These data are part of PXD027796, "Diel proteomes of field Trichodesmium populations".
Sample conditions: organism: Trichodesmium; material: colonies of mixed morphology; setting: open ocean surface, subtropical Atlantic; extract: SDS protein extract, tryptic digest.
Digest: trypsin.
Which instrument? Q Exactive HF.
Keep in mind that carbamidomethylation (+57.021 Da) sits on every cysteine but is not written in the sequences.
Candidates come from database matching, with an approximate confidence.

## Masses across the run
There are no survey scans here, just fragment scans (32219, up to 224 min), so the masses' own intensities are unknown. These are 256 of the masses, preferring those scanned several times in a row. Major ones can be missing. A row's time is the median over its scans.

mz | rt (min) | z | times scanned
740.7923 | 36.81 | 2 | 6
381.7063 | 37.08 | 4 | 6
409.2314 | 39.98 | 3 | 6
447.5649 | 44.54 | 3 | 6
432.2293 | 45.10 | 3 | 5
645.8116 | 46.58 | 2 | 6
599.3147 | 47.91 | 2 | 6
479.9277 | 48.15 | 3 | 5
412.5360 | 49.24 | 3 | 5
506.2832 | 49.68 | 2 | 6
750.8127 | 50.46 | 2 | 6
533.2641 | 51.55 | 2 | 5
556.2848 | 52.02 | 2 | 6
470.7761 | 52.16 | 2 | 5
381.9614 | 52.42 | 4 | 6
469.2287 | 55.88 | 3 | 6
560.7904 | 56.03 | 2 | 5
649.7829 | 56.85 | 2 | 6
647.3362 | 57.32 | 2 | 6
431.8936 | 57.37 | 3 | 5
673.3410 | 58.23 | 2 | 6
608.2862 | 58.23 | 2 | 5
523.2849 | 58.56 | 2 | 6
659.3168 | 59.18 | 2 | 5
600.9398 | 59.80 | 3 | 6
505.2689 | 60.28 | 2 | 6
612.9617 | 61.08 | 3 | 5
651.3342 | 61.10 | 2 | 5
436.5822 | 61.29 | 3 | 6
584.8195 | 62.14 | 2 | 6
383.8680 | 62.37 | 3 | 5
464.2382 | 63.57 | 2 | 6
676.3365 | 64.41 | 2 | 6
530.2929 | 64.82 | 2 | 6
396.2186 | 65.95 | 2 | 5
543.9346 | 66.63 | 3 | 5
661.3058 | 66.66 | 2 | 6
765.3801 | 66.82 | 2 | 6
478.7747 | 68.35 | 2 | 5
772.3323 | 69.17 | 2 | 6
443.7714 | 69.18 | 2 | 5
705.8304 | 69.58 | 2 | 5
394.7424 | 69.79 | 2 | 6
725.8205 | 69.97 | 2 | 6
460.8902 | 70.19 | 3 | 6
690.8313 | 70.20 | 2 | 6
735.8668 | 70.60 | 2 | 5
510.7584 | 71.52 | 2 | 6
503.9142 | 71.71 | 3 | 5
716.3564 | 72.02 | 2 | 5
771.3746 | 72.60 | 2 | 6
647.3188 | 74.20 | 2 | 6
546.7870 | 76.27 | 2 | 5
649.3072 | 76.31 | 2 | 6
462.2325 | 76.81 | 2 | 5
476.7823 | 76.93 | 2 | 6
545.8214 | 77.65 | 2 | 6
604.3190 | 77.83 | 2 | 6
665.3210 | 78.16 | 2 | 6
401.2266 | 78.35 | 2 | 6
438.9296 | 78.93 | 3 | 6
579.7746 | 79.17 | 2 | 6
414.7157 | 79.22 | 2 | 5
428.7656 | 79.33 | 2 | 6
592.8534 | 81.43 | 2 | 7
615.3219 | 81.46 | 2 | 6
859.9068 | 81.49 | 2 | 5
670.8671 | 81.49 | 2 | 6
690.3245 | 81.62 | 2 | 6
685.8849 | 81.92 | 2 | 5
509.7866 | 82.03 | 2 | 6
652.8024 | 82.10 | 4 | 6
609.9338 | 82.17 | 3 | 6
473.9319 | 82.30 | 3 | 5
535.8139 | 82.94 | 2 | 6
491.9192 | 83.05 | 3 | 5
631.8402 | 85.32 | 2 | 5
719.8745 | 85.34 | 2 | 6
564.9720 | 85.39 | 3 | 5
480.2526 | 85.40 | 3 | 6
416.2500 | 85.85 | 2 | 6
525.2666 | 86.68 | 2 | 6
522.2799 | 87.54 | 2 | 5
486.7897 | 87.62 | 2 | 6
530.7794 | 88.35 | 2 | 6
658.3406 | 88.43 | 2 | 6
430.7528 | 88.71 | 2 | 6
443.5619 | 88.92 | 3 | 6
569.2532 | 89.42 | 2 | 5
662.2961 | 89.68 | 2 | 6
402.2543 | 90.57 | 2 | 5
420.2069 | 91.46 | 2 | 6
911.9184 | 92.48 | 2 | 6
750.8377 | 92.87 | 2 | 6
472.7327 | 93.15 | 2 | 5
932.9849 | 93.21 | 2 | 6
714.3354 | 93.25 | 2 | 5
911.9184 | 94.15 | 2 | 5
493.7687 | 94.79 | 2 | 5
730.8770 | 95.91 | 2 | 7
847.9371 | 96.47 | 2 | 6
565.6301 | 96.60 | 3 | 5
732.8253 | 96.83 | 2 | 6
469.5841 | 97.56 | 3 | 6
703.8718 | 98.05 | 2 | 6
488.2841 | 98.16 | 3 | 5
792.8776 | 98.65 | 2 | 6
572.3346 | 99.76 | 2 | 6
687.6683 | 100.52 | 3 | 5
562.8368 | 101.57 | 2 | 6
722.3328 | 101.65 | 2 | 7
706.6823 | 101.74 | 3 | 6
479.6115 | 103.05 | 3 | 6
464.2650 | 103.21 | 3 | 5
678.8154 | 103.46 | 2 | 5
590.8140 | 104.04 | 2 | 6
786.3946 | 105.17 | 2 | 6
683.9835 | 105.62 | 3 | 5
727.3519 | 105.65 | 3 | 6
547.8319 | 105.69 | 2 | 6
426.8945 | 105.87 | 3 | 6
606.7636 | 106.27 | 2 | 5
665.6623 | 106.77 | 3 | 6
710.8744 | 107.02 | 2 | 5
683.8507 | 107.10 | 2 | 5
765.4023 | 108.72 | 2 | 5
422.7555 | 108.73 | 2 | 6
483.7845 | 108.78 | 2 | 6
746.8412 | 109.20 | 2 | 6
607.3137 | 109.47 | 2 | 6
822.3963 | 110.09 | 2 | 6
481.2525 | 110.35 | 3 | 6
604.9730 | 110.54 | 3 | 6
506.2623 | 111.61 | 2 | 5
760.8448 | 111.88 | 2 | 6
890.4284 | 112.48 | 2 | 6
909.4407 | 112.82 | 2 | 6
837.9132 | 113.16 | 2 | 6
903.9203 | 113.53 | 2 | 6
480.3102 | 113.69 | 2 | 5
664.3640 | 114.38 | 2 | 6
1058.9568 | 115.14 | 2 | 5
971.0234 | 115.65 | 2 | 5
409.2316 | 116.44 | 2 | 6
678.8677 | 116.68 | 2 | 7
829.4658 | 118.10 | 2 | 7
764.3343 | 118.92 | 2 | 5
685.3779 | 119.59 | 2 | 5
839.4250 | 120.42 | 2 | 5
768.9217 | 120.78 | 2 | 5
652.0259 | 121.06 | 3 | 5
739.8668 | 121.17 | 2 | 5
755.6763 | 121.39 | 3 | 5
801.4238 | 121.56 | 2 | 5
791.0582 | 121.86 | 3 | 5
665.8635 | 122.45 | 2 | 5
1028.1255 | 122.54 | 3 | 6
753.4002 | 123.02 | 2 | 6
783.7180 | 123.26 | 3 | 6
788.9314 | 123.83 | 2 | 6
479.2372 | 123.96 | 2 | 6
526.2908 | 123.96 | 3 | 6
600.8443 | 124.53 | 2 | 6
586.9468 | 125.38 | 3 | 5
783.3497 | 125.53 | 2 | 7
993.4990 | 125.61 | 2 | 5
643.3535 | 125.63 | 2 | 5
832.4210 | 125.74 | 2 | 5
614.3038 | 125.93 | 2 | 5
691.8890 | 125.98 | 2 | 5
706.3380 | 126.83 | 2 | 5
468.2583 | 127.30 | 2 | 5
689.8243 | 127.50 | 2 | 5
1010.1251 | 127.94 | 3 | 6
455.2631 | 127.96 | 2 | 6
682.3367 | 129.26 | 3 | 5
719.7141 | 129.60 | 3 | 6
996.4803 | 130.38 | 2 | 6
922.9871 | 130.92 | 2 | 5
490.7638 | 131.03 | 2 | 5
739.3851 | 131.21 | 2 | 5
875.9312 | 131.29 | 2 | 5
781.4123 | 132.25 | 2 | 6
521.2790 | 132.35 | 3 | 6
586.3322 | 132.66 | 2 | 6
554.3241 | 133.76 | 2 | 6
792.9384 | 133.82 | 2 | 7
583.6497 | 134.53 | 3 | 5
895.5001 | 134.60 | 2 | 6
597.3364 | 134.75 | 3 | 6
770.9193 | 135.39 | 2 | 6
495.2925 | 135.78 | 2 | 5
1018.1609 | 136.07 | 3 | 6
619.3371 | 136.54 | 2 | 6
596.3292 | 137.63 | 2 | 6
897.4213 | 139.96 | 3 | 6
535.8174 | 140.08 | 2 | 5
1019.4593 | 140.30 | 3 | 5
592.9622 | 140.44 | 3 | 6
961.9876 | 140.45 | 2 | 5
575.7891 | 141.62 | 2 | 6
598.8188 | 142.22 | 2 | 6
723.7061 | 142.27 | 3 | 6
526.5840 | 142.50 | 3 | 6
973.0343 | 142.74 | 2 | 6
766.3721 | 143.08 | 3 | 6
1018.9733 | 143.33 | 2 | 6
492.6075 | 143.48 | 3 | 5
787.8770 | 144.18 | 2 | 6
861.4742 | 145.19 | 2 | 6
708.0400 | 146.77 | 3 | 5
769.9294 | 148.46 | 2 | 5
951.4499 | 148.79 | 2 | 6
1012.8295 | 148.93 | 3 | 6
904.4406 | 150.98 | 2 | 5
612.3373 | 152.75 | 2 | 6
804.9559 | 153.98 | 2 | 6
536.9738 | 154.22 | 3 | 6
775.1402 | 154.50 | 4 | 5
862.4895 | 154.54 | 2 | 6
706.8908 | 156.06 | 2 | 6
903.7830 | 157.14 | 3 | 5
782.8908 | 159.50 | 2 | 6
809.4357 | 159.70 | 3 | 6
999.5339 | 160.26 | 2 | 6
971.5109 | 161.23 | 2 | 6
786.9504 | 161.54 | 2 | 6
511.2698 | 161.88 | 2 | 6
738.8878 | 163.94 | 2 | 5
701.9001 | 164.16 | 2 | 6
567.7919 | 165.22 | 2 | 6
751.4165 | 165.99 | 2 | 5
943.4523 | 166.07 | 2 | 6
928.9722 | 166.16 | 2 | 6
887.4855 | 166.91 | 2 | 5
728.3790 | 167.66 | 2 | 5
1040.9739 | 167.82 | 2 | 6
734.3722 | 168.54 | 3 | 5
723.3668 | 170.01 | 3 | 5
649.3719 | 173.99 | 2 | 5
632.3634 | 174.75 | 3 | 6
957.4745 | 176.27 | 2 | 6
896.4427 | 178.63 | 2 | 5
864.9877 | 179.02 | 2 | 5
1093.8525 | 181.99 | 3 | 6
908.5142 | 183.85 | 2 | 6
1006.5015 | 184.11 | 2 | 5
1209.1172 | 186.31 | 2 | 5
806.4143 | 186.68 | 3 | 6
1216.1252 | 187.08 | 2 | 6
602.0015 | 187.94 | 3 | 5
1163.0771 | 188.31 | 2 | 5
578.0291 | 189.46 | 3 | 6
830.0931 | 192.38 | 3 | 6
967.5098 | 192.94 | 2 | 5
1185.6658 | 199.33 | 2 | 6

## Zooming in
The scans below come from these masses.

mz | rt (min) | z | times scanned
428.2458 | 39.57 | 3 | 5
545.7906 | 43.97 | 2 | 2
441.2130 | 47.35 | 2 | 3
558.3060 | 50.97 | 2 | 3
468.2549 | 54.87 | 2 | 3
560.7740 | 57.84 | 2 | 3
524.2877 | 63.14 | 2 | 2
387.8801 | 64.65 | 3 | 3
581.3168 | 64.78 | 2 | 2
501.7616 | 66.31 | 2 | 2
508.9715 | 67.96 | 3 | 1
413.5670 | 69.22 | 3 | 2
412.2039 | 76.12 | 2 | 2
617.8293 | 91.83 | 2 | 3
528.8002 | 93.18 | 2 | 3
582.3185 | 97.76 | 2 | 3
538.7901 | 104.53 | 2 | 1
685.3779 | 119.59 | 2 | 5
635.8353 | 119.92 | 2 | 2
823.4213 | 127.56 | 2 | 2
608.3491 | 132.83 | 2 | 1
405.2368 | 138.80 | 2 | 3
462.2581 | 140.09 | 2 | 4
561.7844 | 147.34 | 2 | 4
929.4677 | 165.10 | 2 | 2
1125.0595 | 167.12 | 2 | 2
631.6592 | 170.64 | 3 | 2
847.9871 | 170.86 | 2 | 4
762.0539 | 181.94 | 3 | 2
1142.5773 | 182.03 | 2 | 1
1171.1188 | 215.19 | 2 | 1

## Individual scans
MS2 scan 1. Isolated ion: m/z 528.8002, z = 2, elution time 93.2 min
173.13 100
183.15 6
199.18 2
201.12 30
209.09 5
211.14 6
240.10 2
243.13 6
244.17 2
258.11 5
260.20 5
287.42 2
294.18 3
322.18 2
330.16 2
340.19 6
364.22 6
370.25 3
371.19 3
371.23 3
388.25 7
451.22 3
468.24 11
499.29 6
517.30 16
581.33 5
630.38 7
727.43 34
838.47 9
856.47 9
First choice: SIEPIEQIK - firm, 99%
Peak annotations: 173.13 a(2) | 727.43 y(6) | 201.12 b(2) | 517.30 y(4) | 468.24 int(PIEQ) | 838.47 y(7)-H2O | 856.47 y(7) | 630.38 y(5) | 388.25 y(3) | 183.15 int(PI-CO) | 243.13 int(IE) | 499.29 y(4)-H2O | 340.19 int(IEP) | 211.14 int(PI) | 364.22 y(6)(2+) | 260.20 y(2) | 581.33 int(PIEQI) | 258.11 int(EQ) | 371.23 y(3)-NH3 | 371.19 int(IEQ) | 322.18 int(IEP-H2O) | 240.10 int(EQ-H2O) | 330.16 b(3)

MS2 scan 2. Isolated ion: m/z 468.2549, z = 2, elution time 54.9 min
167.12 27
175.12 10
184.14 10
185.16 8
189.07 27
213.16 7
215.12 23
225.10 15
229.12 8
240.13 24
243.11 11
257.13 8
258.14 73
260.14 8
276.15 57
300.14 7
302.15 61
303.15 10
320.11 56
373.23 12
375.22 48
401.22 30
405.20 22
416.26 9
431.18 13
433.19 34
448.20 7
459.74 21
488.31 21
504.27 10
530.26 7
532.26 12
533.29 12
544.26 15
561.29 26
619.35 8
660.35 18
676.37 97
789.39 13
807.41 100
First choice: KMGMLVEK - firm, 99%
Peak annotations: 807.41 y(7) | 676.37 y(6) | 258.14 y(2)-H2O | 302.15 int(GML) | 276.15 y(2) | 320.11 int(MGM) | 375.22 y(3) | 433.19 int(MGML) | 401.22 int(GMLV) | 189.07 int(MG) | 561.29 b(5) | 459.74 prec-NH3(2+) | 488.31 y(4) | 660.35 b(6) | 544.26 b(5)-NH3 | 789.39 b(7) | 533.29 a(5) | 243.11 b(2)-NH3 | 260.14 b(2) | 619.35 y(5) | 185.16 int(LV-CO) | 229.12 int(VE) | 448.20 b(4) | 300.14 b(3)-NH3 | 213.16 int(LV)

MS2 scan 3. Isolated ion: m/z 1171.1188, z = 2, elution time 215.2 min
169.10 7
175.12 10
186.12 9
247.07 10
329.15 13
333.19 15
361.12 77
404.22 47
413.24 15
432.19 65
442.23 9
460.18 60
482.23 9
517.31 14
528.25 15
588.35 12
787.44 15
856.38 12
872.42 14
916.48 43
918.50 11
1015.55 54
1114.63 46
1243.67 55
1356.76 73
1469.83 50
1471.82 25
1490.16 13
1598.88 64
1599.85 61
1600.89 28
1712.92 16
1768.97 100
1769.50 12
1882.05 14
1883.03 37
First choice: MDNVIGLEIIEVVEQAAIASAR - firm, 99%
Peak annotations: 1768.97 y(17) | 361.12 b(3) | 1356.76 y(13) | 432.19 a(4) | 1598.88 y(15) | 460.18 b(4) | 1243.67 y(12) | 1015.55 y(10) | 1469.83 y(14) | 404.22 y(4) | 1114.63 y(11) | 916.48 y(9) | 413.24 int(IGLE) | 333.19 y(3) | 787.44 y(8) | 872.42 b(8) | 1882.05 y(18) | 517.31 y(5) | 329.15 int(DNV) | 588.35 y(6) | 247.07 b(2) | 175.12 y(1)

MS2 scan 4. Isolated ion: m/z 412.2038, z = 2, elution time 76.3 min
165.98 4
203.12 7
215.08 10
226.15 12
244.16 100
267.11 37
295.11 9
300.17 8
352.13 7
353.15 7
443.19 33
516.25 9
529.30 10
First choice: M(+15.99)FGIDPK - good, 90%
Peak annotations: 244.16 y(2) | 267.11 a(2) | 226.15 y(2)-H2O | 529.30 y(5) | 295.11 b(2) | 516.25 b(5)-CH4SO | 352.13 b(3)

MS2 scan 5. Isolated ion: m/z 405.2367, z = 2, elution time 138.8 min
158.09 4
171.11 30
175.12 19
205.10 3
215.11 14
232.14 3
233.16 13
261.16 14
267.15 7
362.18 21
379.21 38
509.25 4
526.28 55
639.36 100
First choice: GLLFFGR - firm, 99%
Peak annotations: 639.36 y(5) | 526.28 y(4) | 379.21 y(3) | 171.11 b(2) | 362.18 y(3)-NH3 | 175.12 y(1) | 215.11 y(2)-NH3 | 261.16 int(LF) | 233.16 int(LF-CO) | 158.09 y(1)-NH3 | 509.25 y(4)-NH3 | 232.14 y(2) | 205.10 int(FG)

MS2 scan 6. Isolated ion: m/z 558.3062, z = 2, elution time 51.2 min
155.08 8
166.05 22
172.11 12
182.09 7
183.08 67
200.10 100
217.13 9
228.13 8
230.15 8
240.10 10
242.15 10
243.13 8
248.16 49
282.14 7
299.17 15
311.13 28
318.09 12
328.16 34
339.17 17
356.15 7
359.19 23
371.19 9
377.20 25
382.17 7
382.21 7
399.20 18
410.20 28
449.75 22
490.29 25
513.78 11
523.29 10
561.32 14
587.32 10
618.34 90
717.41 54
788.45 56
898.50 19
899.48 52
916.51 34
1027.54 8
First choice: AQQAVGALETK - firm, 99%
Peak annotations: 200.10 b(2) | 618.34 y(6) | 183.08 b(2)-NH3 | 788.45 y(8) | 717.41 y(7) | 899.48 y(9)-NH3 | 248.16 y(2) | 328.16 b(3) | 916.51 y(9) | 311.13 b(3)-NH3 | 377.20 y(3) | 490.29 y(4) | 359.19 y(3)-H2O | 449.75 y(9)-H2O(2+) | 898.50 y(9)-H2O | 399.20 b(4) | 299.17 int(QAV) | 561.32 y(5) | 172.11 a(2) | 513.78 y(10)-H2O(2+) | 242.15 int(GAL) | 371.19 int(GALE) | 1027.54 y(10)-NH3 | 243.13 int(LE) | 228.13 int(AVG) | 230.15 y(2)-H2O | 182.09 b(2)-H2O | 382.17 b(4)-NH3

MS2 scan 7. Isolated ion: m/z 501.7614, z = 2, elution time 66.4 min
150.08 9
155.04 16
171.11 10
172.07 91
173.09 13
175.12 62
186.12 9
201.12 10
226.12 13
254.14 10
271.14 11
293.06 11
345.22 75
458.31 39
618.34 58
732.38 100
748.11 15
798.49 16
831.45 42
First choice: GNVNCIGIR - firm, 99%
Peak annotations: 732.38 y(6) | 172.07 b(2) | 345.22 y(3) | 175.12 y(1) | 618.34 y(5) | 831.45 y(7) | 458.31 y(4) | 155.04 b(2)-NH3 | 271.14 b(3) | 171.11 int(IG)

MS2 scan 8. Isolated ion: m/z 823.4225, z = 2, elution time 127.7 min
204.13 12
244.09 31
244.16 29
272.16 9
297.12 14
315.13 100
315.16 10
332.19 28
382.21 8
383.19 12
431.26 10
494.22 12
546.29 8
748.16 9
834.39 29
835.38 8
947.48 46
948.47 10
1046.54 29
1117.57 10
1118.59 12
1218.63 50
First choice: QDAITAVINSSDVQGK - firm, 99%
Peak annotations: 315.13 b(3) | 1218.63 y(12) | 947.48 y(9) | 244.09 b(2) | 834.39 y(8) | 1046.54 y(10) | 332.19 y(3) | 297.12 b(3)-H2O | 204.13 y(2) | 431.26 y(4) | 315.16 y(3)-NH3 | 272.16 int(TAV) | 546.29 y(5)

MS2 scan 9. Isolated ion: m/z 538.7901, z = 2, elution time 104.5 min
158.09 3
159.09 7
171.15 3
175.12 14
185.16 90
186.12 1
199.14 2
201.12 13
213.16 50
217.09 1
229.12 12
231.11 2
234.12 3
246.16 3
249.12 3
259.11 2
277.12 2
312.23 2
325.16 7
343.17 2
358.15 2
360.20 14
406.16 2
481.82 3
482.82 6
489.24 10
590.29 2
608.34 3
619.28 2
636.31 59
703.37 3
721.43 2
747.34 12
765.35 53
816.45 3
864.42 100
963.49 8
First choice: no confident match

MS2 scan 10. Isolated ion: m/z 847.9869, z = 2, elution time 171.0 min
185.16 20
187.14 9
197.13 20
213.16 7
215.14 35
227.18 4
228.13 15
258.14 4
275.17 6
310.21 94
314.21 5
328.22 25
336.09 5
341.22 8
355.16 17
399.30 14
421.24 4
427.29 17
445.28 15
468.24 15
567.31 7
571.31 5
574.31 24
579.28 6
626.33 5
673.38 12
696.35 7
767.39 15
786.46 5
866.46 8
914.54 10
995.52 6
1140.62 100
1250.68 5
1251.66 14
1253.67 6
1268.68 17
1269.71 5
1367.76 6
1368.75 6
First choice: LTIVQPEQIVEAVQK - firm, 99%
Peak annotations: 1140.62 y(10) | 310.21 b(3)-H2O | 215.14 b(2) | 328.22 b(3) | 574.31 y(5) | 185.16 int(IV-CO) | 197.13 b(2)-H2O | 427.29 b(4) | 1268.68 y(11) | 355.16 int(QPE) | 468.24 int(PEQI) | 445.28 y(4) | 228.13 int(VQ) | 399.30 a(4) | 1251.66 y(11)-NH3 | 673.38 y(6) | 914.54 y(8) | 187.14 a(2) | 341.22 int(IVQ) | 696.35 int(PEQIVE) | 567.31 int(PEQIV) | 213.16 int(IV) | 275.17 y(2) | 1367.76 y(12) | 1250.68 b(11) | 314.21 int(TIV) | 786.46 y(7) | 626.33 y(11)-NH3(2+) | 258.14 y(2)-NH3

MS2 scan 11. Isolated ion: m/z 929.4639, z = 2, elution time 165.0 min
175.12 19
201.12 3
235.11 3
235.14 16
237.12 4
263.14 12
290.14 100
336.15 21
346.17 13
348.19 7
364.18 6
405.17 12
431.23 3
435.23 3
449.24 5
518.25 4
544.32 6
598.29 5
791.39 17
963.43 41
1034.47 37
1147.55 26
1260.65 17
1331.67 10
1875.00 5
First choice: YVTYAILAGDSSVLDDR - firm, 99%
Peak annotations: 290.14 y(2) | 963.43 y(9) | 1034.47 y(10) | 1147.55 y(11) | 336.15 int(TYA) | 175.12 y(1) | 791.39 y(7) | 1260.65 y(12) | 235.14 a(2) | 346.17 b(3)-H2O | 405.17 y(3) | 263.14 b(2) | 1331.67 y(13) | 348.19 int(YAI) | 364.18 b(3) | 449.24 int(TYAI) | 598.29 b(5) | 518.25 y(4) | 201.12 int(VT)

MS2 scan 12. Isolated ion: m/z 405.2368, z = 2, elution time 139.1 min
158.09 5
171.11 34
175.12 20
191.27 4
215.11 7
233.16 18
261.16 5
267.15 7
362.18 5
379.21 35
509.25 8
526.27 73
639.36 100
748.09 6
Same precursor as scan 5 and at about the same time. The peaks in common include that scan's b(2), y(1), y(3), y(4) and y(5).
First choice: GLLFFGR - good, 90%
Peak annotations: 639.36 y(5) | 526.27 y(4) | 379.21 y(3) | 171.11 b(2) | 175.12 y(1) | 233.16 int(LF-CO) | 509.25 y(4)-NH3 | 215.11 y(2)-NH3 | 261.16 int(LF) | 362.18 y(3)-NH3 | 158.09 y(1)-NH3

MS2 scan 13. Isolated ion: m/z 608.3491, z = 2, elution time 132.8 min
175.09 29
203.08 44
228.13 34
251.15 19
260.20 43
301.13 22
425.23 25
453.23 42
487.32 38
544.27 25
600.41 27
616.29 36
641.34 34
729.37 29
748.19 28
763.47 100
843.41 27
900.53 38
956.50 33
First choice: MALHYIGGILK - firm, 99%
Peak annotations: 763.47 y(7) | 203.08 b(2) | 260.20 y(2) | 453.23 b(4) | 900.53 y(8) | 487.32 y(5) | 616.29 b(5) | 228.13 int(IGG) | 956.50 b(9) | 175.09 a(2) | 729.37 b(6) | 843.41 b(8) | 600.41 y(6) | 425.23 a(4) | 301.13 int(HY) | 251.15 int(LH)

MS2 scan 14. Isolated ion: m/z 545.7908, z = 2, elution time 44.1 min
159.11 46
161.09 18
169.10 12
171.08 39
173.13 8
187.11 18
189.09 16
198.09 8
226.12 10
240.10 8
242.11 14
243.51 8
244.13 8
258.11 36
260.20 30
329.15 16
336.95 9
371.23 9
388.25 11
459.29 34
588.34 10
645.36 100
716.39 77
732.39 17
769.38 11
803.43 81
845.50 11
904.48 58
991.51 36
First choice: VSTSAGEAQLK - firm, 99%
Peak annotations: 645.36 y(6) | 803.43 y(8) | 716.39 y(7) | 904.48 y(9) | 159.11 a(2) | 171.08 int(ST-H2O) | 258.11 int(AGE) | 991.51 y(10) | 459.29 y(4) | 260.20 y(2) | 187.11 b(2) | 161.09 int(ST-CO) | 329.15 int(EAQ) | 189.09 int(ST) | 169.10 b(2)-H2O | 388.25 y(3) | 588.34 y(5) | 371.23 y(3)-NH3 | 240.10 int(AGE-H2O)

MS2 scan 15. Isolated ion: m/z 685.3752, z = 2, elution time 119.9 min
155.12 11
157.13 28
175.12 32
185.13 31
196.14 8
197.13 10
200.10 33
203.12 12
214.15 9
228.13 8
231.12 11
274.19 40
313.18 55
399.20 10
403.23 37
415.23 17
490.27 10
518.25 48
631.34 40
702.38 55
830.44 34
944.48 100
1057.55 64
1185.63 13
First choice: IAQLNQAIDEVR - firm, 99%
Peak annotations: 944.48 y(8) | 1057.55 y(9) | 313.18 b(3) | 702.38 y(6) | 518.25 y(4) | 274.19 y(2) | 631.34 y(5) | 403.23 y(3) | 830.44 y(7) | 200.10 int(AQ) | 175.12 y(1) | 185.13 b(2) | 157.13 a(2) | 228.13 int(LN)

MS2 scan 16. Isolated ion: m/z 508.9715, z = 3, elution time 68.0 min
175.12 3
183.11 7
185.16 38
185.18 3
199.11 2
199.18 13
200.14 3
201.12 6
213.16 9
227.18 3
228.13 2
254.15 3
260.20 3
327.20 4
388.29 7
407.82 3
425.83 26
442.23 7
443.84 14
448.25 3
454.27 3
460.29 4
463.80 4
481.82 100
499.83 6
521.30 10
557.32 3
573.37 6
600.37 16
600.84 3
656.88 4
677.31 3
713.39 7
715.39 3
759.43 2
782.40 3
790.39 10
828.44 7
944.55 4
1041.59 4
First choice: VIISAPTKDPDKVK(+14.02) - speculative, 15%; or VIISAPTKDPDK(+14.02)VK - speculative, 15%
Positional isomers that this scan does not fully resolve.
Peak annotations, assuming the first: 185.16 a(2) | 600.37 y(5) | 521.30 y(9)(2+) | 213.16 b(2) | 388.29 y(3) | 656.88 y(12)(2+) | 1041.59 y(9) | 327.20 int(PTK) | 944.55 y(8) | 454.27 b(9)-H2O(2+) | 260.20 y(2)

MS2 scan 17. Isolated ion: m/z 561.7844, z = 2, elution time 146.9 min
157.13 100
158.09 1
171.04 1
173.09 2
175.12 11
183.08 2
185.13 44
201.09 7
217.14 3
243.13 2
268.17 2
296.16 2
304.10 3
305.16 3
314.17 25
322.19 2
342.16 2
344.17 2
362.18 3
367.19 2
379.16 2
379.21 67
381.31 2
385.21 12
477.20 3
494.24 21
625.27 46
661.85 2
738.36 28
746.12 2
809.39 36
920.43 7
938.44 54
First choice: AIEAIMDGFR - firm, 99%
Peak annotations: 157.13 a(2) | 379.21 y(3) | 938.44 y(8) | 625.27 y(5) | 185.13 b(2) | 809.39 y(7) | 738.36 y(6) | 314.17 b(3) | 494.24 y(4) | 385.21 b(4) | 175.12 y(1) | 920.43 y(8)-H2O | 201.09 int(EA) | 477.20 y(4)-NH3 | 362.18 y(3)-NH3 | 305.16 y(2)-NH3 | 304.10 int(MDG) | 183.08 int(EA-H2O) | 296.16 b(3)-H2O | 243.13 int(IE) | 173.09 int(EA-CO) | 322.19 y(2) | 367.19 b(4)-H2O | 158.09 y(1)-NH3

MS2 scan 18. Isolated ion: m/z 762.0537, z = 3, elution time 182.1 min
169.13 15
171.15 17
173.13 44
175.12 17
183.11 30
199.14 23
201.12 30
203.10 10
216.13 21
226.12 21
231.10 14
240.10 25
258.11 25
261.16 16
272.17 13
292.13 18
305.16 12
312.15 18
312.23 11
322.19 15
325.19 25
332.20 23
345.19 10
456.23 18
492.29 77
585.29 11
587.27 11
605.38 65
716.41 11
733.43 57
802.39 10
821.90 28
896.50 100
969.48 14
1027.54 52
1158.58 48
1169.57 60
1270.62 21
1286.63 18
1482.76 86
First choice: VTEQESKPVQMMYQIGLFR - firm, 99%
Peak annotations: 896.50 y(7) | 1482.76 y(12) | 492.29 y(4) | 605.38 y(5) | 733.43 y(6) | 1027.54 y(8) | 1158.58 y(9) | 173.13 a(2) | 201.12 b(2) | 183.11 b(2)-H2O | 258.11 int(EQ) | 325.19 int(PVQ) | 240.10 int(EQ-H2O) | 216.13 int(SK) | 456.23 int(PVQM) | 1286.63 y(10) | 292.13 int(YQ) | 312.15 b(3)-H2O | 175.12 y(1) | 261.16 int(LF) | 322.19 y(2) | 969.48 y(16)-NH3(2+) | 231.10 int(TE) | 305.16 y(2)-NH3 | 716.41 y(6)-NH3 | 587.27 b(5) | 203.10 int(TE-CO) | 802.39 b(7)

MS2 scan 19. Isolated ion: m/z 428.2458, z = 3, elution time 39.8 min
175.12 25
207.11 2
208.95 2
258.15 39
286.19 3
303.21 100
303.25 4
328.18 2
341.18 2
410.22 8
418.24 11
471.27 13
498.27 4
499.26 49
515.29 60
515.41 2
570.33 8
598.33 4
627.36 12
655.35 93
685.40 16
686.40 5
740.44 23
First choice: RPSSAVGIPDKR - firm, 99%
Peak annotations: 303.21 y(2) | 655.35 b(7) | 515.29 y(4) | 499.26 b(5) | 258.15 y(4)(2+) | 175.12 y(1) | 685.40 y(6) | 471.27 a(5) | 627.36 a(7) | 418.24 y(3) | 570.33 a(6) | 410.22 b(4)-H2O | 598.33 b(6) | 498.27 y(4)-NH3 | 286.19 y(2)-NH3 | 328.18 b(7)(2+) | 341.18 int(PDK)

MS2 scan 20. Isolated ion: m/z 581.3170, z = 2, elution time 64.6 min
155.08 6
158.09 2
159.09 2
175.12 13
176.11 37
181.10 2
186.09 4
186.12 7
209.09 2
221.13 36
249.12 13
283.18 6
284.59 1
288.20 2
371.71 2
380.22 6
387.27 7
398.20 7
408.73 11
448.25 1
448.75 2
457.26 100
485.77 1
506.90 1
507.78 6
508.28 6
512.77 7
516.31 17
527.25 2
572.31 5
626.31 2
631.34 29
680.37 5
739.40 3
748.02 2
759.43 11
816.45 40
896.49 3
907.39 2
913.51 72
First choice: FTPGKDEVIR - firm, 99%
Peak annotations: 457.26 y(8)(2+) | 913.51 y(8) | 816.45 y(7) | 221.13 a(2) | 631.34 y(5) | 516.31 y(4) | 175.12 y(1) | 249.12 b(2) | 759.43 y(6) | 408.73 y(7)(2+) | 186.12 int(GK) | 387.27 y(3) | 398.20 int(PGKD) | 508.28 y(9)(2+) 13C | 283.18 int(PGK) | 155.08 int(PG) | 380.22 y(6)(2+) | 507.78 y(9)(2+) | 572.31 prec-H2O(2+) | 896.49 y(8)-NH3 | 626.31 int(PGKDEV) | 288.20 y(2) | 371.71 y(6)-NH3(2+) | 158.09 y(1)-NH3 | 527.25 int(PGKDE) | 448.25 y(8)-H2O(2+)

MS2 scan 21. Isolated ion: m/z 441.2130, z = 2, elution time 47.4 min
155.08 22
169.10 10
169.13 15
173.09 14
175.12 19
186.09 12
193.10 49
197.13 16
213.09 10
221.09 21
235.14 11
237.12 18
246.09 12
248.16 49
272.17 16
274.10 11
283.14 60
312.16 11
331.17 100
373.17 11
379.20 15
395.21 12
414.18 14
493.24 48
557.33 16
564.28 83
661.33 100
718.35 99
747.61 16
First choice: YGPANMTK - firm, 99%
Peak annotations: 331.17 y(6)(2+) | 661.33 y(6) | 718.35 y(7) | 564.28 y(5) | 283.14 int(PAN) | 193.10 a(2) | 248.16 y(2) | 493.24 y(4) | 155.08 int(GP) | 221.09 b(2) | 379.20 y(3) | 414.18 int(PANM) | 246.09 int(NM) | 186.09 int(AN) | 169.10 int(PA)

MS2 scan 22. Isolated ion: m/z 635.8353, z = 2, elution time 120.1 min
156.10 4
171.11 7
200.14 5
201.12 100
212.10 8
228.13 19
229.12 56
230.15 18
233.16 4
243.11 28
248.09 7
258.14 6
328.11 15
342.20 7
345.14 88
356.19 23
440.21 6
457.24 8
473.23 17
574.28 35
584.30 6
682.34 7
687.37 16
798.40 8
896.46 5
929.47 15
First choice: DILNQITKPND - firm, 99%
Peak annotations: 201.12 a(2) | 345.14 y(3) | 229.12 b(2) | 574.28 y(5) | 243.11 int(NQ) | 356.19 int(LNQ) | 228.13 int(LN) | 230.15 int(TK) | 473.23 y(4) | 687.37 y(6) | 929.47 y(8) | 328.11 y(3)-NH3 | 212.10 int(PN) | 798.40 y(7)-NH3 | 457.24 int(NQIT) | 248.09 y(2) | 342.20 b(3) | 584.30 b(5) | 200.14 int(LN-CO)

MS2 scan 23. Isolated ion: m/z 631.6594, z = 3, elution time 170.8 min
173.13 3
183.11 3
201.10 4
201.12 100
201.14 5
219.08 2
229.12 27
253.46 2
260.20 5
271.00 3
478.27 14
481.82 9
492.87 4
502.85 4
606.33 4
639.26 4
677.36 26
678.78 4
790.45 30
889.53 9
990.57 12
First choice: DIAGDGTTTATVLAQSMIK - good, 90%
Peak annotations: 201.12 a(2) | 790.45 y(7) | 229.12 b(2) | 677.36 y(6) | 478.27 y(4) | 990.57 y(9) | 260.20 y(2) | 606.33 y(5) | 219.08 int(SM)

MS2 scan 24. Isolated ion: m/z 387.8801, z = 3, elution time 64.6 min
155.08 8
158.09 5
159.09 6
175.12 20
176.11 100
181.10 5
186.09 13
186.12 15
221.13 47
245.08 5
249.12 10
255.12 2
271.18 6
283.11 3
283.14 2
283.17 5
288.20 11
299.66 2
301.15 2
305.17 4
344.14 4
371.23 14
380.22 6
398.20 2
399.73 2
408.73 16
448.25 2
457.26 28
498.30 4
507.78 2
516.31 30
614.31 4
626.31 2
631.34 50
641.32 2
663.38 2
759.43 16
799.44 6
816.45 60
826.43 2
Same neutral mass as scan 20, at another charge and at about the same time. The peaks in common include scan 20's y(4), y(5), y(6), y(6)(2+), y(7), y(7)(2+), y(8)(2+) and y(9)(2+).
First choice: FTPGKDEVIR - firm, 99%
Peak annotations: 816.45 y(7) | 631.34 y(5) | 221.13 a(2) | 516.31 y(4) | 457.26 y(8)(2+) | 175.12 y(1) | 408.73 y(7)(2+) | 759.43 y(6) | 186.12 int(GK) | 288.20 y(2) | 249.12 b(2) | 155.08 int(PG) | 380.22 y(6)(2+) | 271.18 y(2)-NH3 | 799.44 y(7)-NH3 | 245.08 int(DE) | 283.17 int(PGK) | 158.09 y(1)-NH3 | 344.14 int(DEV) | 614.31 y(5)-NH3 | 498.30 y(4)-H2O | 305.17 y(8)(3+) | 507.78 y(9)(2+) | 448.25 y(8)-H2O(2+) | 398.20 int(PGKD) | 626.31 int(PGKDEV) | 399.73 y(7)-H2O(2+) | 301.15 int(GKD)

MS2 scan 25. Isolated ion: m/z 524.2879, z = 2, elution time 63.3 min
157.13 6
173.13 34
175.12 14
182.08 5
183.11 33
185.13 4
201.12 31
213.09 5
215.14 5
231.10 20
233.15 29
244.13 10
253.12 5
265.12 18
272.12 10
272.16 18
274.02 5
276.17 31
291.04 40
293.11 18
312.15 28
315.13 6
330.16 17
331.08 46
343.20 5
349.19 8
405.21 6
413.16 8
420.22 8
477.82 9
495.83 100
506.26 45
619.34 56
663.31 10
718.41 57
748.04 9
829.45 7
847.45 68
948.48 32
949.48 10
First choice: VTEVLTETR - firm, 99%
Peak annotations: 847.45 y(7) | 718.41 y(6) | 619.34 y(5) | 506.26 y(4) | 173.13 a(2) | 183.11 b(2)-H2O | 276.17 y(2) | 201.12 b(2) | 312.15 b(3)-H2O | 231.10 int(TE) | 330.16 b(3) | 175.12 y(1) | 829.45 y(7)-H2O | 405.21 y(3) | 215.14 int(LT) | 213.09 int(TE-H2O)

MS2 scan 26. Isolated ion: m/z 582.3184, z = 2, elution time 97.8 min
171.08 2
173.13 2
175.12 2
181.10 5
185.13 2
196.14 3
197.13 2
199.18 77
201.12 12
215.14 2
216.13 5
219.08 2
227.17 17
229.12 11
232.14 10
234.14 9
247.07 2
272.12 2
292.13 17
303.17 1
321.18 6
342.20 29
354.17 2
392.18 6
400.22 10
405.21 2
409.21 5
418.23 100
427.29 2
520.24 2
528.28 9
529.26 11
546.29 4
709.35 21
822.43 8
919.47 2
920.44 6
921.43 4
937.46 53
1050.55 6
First choice: IIDIYQPSSK - firm, 99%
Peak annotations: 418.23 y(4) | 199.18 a(2) | 937.46 y(8) | 342.20 b(3) | 709.35 y(6) | 227.17 b(2) | 292.13 int(YQ) | 201.12 int(ID-CO) | 529.26 y(5)-NH3 | 229.12 int(ID) | 400.22 y(4)-H2O | 528.28 y(5)-H2O | 234.14 y(2) | 822.43 y(7) | 321.18 y(3) | 392.18 int(DIY) | 1050.55 y(9) | 920.44 y(8)-NH3 | 216.13 y(2)-H2O | 546.29 y(5) | 272.12 int(PSS) | 520.24 int(DIYQ) | 405.21 int(IYQ) | 303.17 y(3)-H2O

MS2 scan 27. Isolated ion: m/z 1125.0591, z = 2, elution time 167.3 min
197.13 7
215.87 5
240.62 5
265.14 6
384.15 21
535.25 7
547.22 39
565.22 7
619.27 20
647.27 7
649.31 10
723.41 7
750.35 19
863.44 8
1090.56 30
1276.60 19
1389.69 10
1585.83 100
First choice: ETGNYVPVIADGGLITGGDICK - good, 90%
Peak annotations: 1585.83 y(16) | 547.22 b(5)-H2O | 1090.56 y(11) | 384.15 b(4)-H2O | 750.35 y(7) | 1276.60 y(13) | 1389.69 y(14) | 649.31 y(6) | 863.44 y(8) | 197.13 int(VP) | 647.27 b(6)-NH3 | 565.22 b(5) | 535.25 y(4)

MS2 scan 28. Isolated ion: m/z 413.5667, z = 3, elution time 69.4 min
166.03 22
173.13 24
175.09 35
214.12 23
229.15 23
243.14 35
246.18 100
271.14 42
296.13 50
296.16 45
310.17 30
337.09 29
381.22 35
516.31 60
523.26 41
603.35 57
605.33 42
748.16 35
First choice: GTHINISGGGVVK - firm, 99%
Peak annotations: 246.18 y(2) | 516.31 y(6) | 603.35 y(7) | 296.13 b(3) | 271.14 int(GGGV) | 523.26 b(5) | 173.13 y(3)(2+) | 229.15 y(2)-NH3 | 214.12 int(GGV)

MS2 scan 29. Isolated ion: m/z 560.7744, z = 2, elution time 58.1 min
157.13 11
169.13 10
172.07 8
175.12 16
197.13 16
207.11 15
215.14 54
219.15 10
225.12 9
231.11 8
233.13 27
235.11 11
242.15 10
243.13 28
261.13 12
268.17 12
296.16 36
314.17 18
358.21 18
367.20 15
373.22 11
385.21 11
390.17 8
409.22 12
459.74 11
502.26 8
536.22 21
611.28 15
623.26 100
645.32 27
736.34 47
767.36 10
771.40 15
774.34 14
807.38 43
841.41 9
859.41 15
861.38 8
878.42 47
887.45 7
Relative to scan 17, this peptide measures about 2.02 Da lighter. Recurring here: that scan's b(3), b(4) and y(1). Moved by the same mass: that scan's y(5) to 623.26, y(6) to 736.34, y(7) to 807.38.
First choice: AIEAIM(+15.99)D(-18.01)GFR - good, 85%
Peak annotations: 623.26 y(5) | 215.14 int(IE-CO) | 736.34 y(6) | 807.38 y(7) | 296.16 b(3)-H2O | 243.13 int(IE) | 645.32 b(6) | 314.17 b(3) | 175.12 y(1) | 367.20 b(4)-H2O | 157.13 a(2) | 385.21 b(4) | 225.12 int(IE-H2O)

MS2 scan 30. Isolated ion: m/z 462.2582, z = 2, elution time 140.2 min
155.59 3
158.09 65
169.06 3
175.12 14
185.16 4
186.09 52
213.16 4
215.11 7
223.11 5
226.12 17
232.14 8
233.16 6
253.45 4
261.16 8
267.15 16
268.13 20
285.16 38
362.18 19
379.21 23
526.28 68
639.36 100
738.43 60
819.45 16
First choice: NAVLFFGR - firm, 99%
Peak annotations: 639.36 y(5) | 526.28 y(4) | 158.09 a(2) | 738.43 y(6) | 186.09 b(2) | 285.16 b(3) | 379.21 y(3) | 268.13 b(3)-NH3 | 362.18 y(3)-NH3 | 267.15 b(3)-H2O | 175.12 y(1) | 261.16 int(LF) | 232.14 y(2) | 215.11 y(2)-NH3 | 233.16 int(LF-CO) | 185.16 int(VL-CO) | 213.16 int(VL) | 169.06 b(2)-NH3

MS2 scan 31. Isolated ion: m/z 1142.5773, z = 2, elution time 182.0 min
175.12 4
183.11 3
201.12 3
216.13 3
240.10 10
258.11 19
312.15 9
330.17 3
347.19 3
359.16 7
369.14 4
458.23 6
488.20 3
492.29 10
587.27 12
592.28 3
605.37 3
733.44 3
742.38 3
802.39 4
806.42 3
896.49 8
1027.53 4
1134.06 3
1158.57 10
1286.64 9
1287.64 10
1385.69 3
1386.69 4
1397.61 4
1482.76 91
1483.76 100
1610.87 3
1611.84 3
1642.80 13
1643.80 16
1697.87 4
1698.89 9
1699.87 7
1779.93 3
Same neutral mass as scan 18, at another charge and at about the same time. Recurring here: scan 18's y(4), y(5), y(6), y(7), y(8), y(9), y(10) and y(12).
First choice: VTEQESKPVQMMYQIGLFR - firm, 99%
Peak annotations: 1483.76 y(12) 13C | 1482.76 y(12) | 258.11 int(EQ) | 587.27 b(5) | 240.10 int(EQ-H2O) | 1158.57 y(9) | 492.29 y(4) | 1287.64 y(10) 13C | 312.15 b(3)-H2O | 1286.64 y(10) | 896.49 y(7) | 359.16 int(TEQ) | 458.23 b(4) | 175.12 y(1) | 1697.87 y(14) | 802.39 b(7) | 1386.69 y(11) 13C | 1027.53 y(8) | 330.17 b(3) | 1610.87 y(13) | 201.12 b(2) | 733.44 y(6) | 183.11 b(2)-H2O | 488.20 int(TEQE) | 605.37 y(5) | 216.13 int(SK) | 1385.69 y(11) | 1134.06 prec-NH3(2+)

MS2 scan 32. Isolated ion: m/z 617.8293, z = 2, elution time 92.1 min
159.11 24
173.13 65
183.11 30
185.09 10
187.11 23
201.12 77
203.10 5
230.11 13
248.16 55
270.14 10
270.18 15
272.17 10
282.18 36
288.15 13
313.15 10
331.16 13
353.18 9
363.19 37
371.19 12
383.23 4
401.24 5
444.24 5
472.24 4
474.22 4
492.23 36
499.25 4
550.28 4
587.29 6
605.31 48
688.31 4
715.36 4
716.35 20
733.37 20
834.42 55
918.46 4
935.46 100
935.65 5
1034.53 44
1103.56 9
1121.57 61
First choice: ISLSTQLEDTK - fair, 65%; or ISSLTQLEDTK - speculative, 30%
Two adjacent residues could be the other way round.
Peak annotations, assuming the first: 201.12 b(2) | 173.13 a(2) | 1121.57 y(10) | 834.42 y(7) | 248.16 y(2) | 605.31 y(5) | 1034.53 y(9) | 363.19 y(3) | 492.23 y(4) | 183.11 b(2)-H2O | 733.37 y(6) | 716.35 y(6)-NH3 | 230.11 int(TQ) | 288.15 int(SLS) | 371.19 int(QLE) | 270.14 int(SLS-H2O) | 1103.56 y(10)-H2O | 353.18 int(QLE-H2O) | 401.24 b(4) | 472.24 int(TQLE) | 474.22 y(4)-H2O | 715.36 y(6)-H2O | 383.23 b(4)-H2O

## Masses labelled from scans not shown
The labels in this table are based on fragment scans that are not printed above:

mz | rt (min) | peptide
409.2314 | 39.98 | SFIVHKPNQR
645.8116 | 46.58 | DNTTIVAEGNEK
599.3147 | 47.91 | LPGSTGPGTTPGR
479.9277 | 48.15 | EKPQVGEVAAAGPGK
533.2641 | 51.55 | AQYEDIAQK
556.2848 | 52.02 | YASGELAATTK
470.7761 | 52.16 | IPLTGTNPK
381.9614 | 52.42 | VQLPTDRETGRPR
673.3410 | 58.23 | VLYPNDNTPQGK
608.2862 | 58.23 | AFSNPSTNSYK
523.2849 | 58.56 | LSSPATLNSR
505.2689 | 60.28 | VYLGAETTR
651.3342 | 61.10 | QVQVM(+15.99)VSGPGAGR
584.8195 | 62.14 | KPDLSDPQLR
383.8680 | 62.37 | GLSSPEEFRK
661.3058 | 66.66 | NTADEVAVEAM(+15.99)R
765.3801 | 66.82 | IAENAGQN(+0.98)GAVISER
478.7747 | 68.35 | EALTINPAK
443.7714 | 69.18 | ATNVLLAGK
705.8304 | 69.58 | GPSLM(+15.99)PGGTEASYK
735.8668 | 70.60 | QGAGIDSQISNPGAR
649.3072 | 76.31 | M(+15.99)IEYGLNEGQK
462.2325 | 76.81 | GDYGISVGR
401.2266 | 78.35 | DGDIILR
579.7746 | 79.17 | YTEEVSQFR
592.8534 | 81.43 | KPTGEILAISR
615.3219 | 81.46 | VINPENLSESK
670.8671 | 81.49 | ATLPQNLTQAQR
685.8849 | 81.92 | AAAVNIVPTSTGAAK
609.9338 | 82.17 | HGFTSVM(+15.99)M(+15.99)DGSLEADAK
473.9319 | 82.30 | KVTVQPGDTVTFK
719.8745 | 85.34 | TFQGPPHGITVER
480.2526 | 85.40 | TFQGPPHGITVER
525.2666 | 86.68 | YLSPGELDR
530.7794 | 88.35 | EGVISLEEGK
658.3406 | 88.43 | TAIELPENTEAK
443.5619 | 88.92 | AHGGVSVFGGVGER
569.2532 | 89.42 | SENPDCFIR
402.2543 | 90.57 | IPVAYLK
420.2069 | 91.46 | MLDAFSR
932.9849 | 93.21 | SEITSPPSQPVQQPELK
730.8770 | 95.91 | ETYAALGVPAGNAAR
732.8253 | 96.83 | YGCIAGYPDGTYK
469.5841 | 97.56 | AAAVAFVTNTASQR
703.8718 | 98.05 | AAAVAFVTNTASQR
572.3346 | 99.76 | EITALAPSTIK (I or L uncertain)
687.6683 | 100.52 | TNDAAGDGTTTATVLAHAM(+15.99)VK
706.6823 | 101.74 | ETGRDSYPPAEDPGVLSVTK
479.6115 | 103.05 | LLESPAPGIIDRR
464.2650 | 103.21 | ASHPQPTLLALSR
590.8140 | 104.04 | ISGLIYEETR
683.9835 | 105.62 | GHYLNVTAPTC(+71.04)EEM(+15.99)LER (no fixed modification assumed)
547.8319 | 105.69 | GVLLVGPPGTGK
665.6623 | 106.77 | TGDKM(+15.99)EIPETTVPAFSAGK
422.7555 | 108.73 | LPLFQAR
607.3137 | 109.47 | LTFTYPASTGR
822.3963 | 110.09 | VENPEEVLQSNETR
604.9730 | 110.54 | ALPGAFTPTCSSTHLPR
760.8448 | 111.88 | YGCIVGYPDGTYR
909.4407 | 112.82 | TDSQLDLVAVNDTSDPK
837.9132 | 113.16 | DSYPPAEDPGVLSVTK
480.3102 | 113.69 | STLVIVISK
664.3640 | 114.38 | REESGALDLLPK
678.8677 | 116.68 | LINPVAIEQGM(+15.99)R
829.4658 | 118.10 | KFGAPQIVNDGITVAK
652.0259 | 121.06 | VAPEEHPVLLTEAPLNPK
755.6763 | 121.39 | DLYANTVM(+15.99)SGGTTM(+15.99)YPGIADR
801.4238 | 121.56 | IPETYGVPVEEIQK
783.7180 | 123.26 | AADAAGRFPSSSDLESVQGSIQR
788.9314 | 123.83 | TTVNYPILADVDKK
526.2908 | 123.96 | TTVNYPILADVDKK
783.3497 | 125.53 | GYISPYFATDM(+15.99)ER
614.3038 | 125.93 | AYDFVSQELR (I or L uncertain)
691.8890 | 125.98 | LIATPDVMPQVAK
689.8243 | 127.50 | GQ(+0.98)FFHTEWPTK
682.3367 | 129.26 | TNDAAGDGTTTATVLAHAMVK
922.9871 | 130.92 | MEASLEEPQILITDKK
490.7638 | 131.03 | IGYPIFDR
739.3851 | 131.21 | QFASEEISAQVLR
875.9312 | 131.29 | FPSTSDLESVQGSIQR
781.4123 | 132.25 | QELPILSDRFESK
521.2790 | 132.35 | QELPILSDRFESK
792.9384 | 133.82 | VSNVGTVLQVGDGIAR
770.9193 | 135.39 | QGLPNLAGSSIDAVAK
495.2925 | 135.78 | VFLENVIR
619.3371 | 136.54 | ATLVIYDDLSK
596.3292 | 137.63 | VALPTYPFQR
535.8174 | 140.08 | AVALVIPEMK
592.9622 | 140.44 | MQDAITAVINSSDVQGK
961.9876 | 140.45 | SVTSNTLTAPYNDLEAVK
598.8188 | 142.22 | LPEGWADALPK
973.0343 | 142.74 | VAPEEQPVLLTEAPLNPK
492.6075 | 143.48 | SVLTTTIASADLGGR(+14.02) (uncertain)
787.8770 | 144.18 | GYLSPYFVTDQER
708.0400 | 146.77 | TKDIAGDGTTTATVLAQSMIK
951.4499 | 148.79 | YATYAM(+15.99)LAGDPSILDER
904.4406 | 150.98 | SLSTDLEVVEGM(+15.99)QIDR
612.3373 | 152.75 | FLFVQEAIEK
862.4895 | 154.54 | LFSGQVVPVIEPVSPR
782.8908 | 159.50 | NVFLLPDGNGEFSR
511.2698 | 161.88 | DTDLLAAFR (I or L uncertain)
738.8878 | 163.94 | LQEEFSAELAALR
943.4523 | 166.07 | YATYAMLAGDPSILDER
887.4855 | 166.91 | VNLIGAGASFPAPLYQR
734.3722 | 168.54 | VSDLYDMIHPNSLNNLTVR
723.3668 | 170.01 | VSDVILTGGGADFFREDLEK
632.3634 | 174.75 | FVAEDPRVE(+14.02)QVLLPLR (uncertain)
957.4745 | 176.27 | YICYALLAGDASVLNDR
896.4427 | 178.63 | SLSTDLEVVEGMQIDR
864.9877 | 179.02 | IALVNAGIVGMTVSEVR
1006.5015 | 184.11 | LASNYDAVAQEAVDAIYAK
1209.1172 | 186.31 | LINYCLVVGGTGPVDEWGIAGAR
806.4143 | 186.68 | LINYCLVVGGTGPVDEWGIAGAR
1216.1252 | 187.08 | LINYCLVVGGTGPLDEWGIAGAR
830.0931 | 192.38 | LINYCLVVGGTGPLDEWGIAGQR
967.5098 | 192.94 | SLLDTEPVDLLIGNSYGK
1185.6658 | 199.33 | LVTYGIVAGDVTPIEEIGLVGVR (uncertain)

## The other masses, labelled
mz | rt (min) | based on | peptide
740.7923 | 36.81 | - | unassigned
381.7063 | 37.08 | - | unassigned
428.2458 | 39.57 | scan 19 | RPSSAVGIPDKR
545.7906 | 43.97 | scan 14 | VSTSAGEAQLK
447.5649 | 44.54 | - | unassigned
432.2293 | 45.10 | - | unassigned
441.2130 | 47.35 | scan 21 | YGPANMTK
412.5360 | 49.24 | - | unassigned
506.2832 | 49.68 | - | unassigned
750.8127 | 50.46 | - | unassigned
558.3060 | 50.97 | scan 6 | AQQAVGALETK
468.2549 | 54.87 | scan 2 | KMGMLVEK
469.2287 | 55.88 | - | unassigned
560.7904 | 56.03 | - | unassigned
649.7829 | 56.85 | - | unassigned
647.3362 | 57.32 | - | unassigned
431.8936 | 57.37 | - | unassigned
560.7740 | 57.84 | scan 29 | AIEAIM(+15.99)D(-18.01)GFR
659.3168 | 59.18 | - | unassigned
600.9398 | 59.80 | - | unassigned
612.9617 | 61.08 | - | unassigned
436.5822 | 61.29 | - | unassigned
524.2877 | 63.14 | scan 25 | VTEVLTETR
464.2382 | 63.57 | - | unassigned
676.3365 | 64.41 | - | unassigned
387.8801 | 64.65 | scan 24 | FTPGKDEVIR
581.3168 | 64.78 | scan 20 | FTPGKDEVIR
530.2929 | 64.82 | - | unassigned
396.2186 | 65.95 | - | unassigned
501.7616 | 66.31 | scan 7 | GNVNCIGIR
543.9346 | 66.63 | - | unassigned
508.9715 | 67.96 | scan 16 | VIISAPTKDPDKVK(+14.02) (only a guess)
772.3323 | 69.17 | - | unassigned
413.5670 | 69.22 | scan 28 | GTHINISGGGVVK
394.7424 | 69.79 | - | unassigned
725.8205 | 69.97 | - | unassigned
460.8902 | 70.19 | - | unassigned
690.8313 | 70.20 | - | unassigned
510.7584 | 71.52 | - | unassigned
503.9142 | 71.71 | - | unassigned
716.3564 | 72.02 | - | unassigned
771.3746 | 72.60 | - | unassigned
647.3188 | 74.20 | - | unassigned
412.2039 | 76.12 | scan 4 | M(+15.99)FGIDPK
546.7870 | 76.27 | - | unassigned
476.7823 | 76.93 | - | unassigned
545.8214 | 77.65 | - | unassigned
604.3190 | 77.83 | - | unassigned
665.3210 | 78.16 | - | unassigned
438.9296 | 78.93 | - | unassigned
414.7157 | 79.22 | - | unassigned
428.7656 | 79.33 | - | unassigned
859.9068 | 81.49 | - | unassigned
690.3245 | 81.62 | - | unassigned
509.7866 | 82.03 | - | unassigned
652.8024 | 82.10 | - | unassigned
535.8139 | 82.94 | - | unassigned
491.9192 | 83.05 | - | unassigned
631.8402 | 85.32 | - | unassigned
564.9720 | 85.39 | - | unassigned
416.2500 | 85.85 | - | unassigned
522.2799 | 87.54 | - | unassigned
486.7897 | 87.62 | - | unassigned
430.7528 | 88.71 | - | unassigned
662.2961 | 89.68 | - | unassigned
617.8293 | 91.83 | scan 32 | ISLSTQLEDTK (uncertain)
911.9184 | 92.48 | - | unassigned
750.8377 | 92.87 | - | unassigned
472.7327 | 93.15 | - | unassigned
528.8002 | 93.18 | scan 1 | SIEPIEQIK
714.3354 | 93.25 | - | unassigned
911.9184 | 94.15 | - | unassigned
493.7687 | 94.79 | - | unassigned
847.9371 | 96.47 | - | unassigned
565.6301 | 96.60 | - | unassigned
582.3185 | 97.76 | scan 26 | IIDIYQPSSK
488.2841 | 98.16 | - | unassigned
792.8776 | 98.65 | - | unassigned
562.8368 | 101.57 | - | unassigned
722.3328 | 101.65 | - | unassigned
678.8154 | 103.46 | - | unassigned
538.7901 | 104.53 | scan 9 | unassigned
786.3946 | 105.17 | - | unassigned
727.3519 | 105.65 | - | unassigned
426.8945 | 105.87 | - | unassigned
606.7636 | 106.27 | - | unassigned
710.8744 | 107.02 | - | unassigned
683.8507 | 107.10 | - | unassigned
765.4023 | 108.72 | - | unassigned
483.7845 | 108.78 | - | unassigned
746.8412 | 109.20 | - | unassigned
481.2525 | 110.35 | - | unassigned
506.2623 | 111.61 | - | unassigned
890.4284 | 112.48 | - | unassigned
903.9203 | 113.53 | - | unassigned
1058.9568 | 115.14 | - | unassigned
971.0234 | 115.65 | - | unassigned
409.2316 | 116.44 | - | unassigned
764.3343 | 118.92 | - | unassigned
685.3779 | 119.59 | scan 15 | IAQLNQAIDEVR
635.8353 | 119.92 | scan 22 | DILNQITKPND
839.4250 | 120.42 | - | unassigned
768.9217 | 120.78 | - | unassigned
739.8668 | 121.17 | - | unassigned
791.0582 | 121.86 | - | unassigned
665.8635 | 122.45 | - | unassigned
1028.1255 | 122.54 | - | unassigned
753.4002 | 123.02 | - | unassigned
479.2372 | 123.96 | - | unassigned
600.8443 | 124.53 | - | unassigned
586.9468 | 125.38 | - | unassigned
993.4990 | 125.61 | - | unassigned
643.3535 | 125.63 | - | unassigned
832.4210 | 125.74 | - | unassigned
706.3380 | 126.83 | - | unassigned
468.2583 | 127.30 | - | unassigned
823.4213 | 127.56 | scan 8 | QDAITAVINSSDVQGK
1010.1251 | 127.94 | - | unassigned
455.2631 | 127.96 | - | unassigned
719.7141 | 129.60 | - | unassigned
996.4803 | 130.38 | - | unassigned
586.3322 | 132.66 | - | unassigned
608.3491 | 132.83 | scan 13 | MALHYIGGILK
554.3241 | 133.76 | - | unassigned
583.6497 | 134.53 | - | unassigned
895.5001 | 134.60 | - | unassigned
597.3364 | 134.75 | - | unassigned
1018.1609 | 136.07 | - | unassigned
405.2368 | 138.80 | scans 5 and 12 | GLLFFGR
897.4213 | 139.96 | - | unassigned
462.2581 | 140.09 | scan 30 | NAVLFFGR
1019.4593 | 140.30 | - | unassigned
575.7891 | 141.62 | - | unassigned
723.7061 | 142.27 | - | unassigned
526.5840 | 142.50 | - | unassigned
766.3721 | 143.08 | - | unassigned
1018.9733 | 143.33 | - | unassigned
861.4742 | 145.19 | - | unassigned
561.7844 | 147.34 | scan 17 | AIEAIMDGFR
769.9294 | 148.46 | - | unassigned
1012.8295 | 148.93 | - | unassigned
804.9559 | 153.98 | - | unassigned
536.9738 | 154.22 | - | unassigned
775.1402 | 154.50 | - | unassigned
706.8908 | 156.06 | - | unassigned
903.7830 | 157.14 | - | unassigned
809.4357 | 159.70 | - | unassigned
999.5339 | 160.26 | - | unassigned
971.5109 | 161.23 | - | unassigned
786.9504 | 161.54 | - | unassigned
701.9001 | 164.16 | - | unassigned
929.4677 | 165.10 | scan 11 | YVTYAILAGDSSVLDDR
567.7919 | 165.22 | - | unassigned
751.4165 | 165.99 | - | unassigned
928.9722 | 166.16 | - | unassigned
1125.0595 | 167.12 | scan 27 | ETGNYVPVIADGGLITGGDICK
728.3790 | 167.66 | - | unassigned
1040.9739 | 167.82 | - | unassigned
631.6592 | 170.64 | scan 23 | DIAGDGTTTATVLAQSMIK
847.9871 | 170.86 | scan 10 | LTIVQPEQIVEAVQK
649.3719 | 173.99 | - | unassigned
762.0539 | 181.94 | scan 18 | VTEQESKPVQMMYQIGLFR
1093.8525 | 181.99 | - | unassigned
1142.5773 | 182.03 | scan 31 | VTEQESKPVQMMYQIGLFR
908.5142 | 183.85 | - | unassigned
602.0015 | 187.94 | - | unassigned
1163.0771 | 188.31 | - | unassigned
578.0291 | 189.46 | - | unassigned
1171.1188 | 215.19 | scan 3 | MDNVIGLEIIEVVEQAAIASAR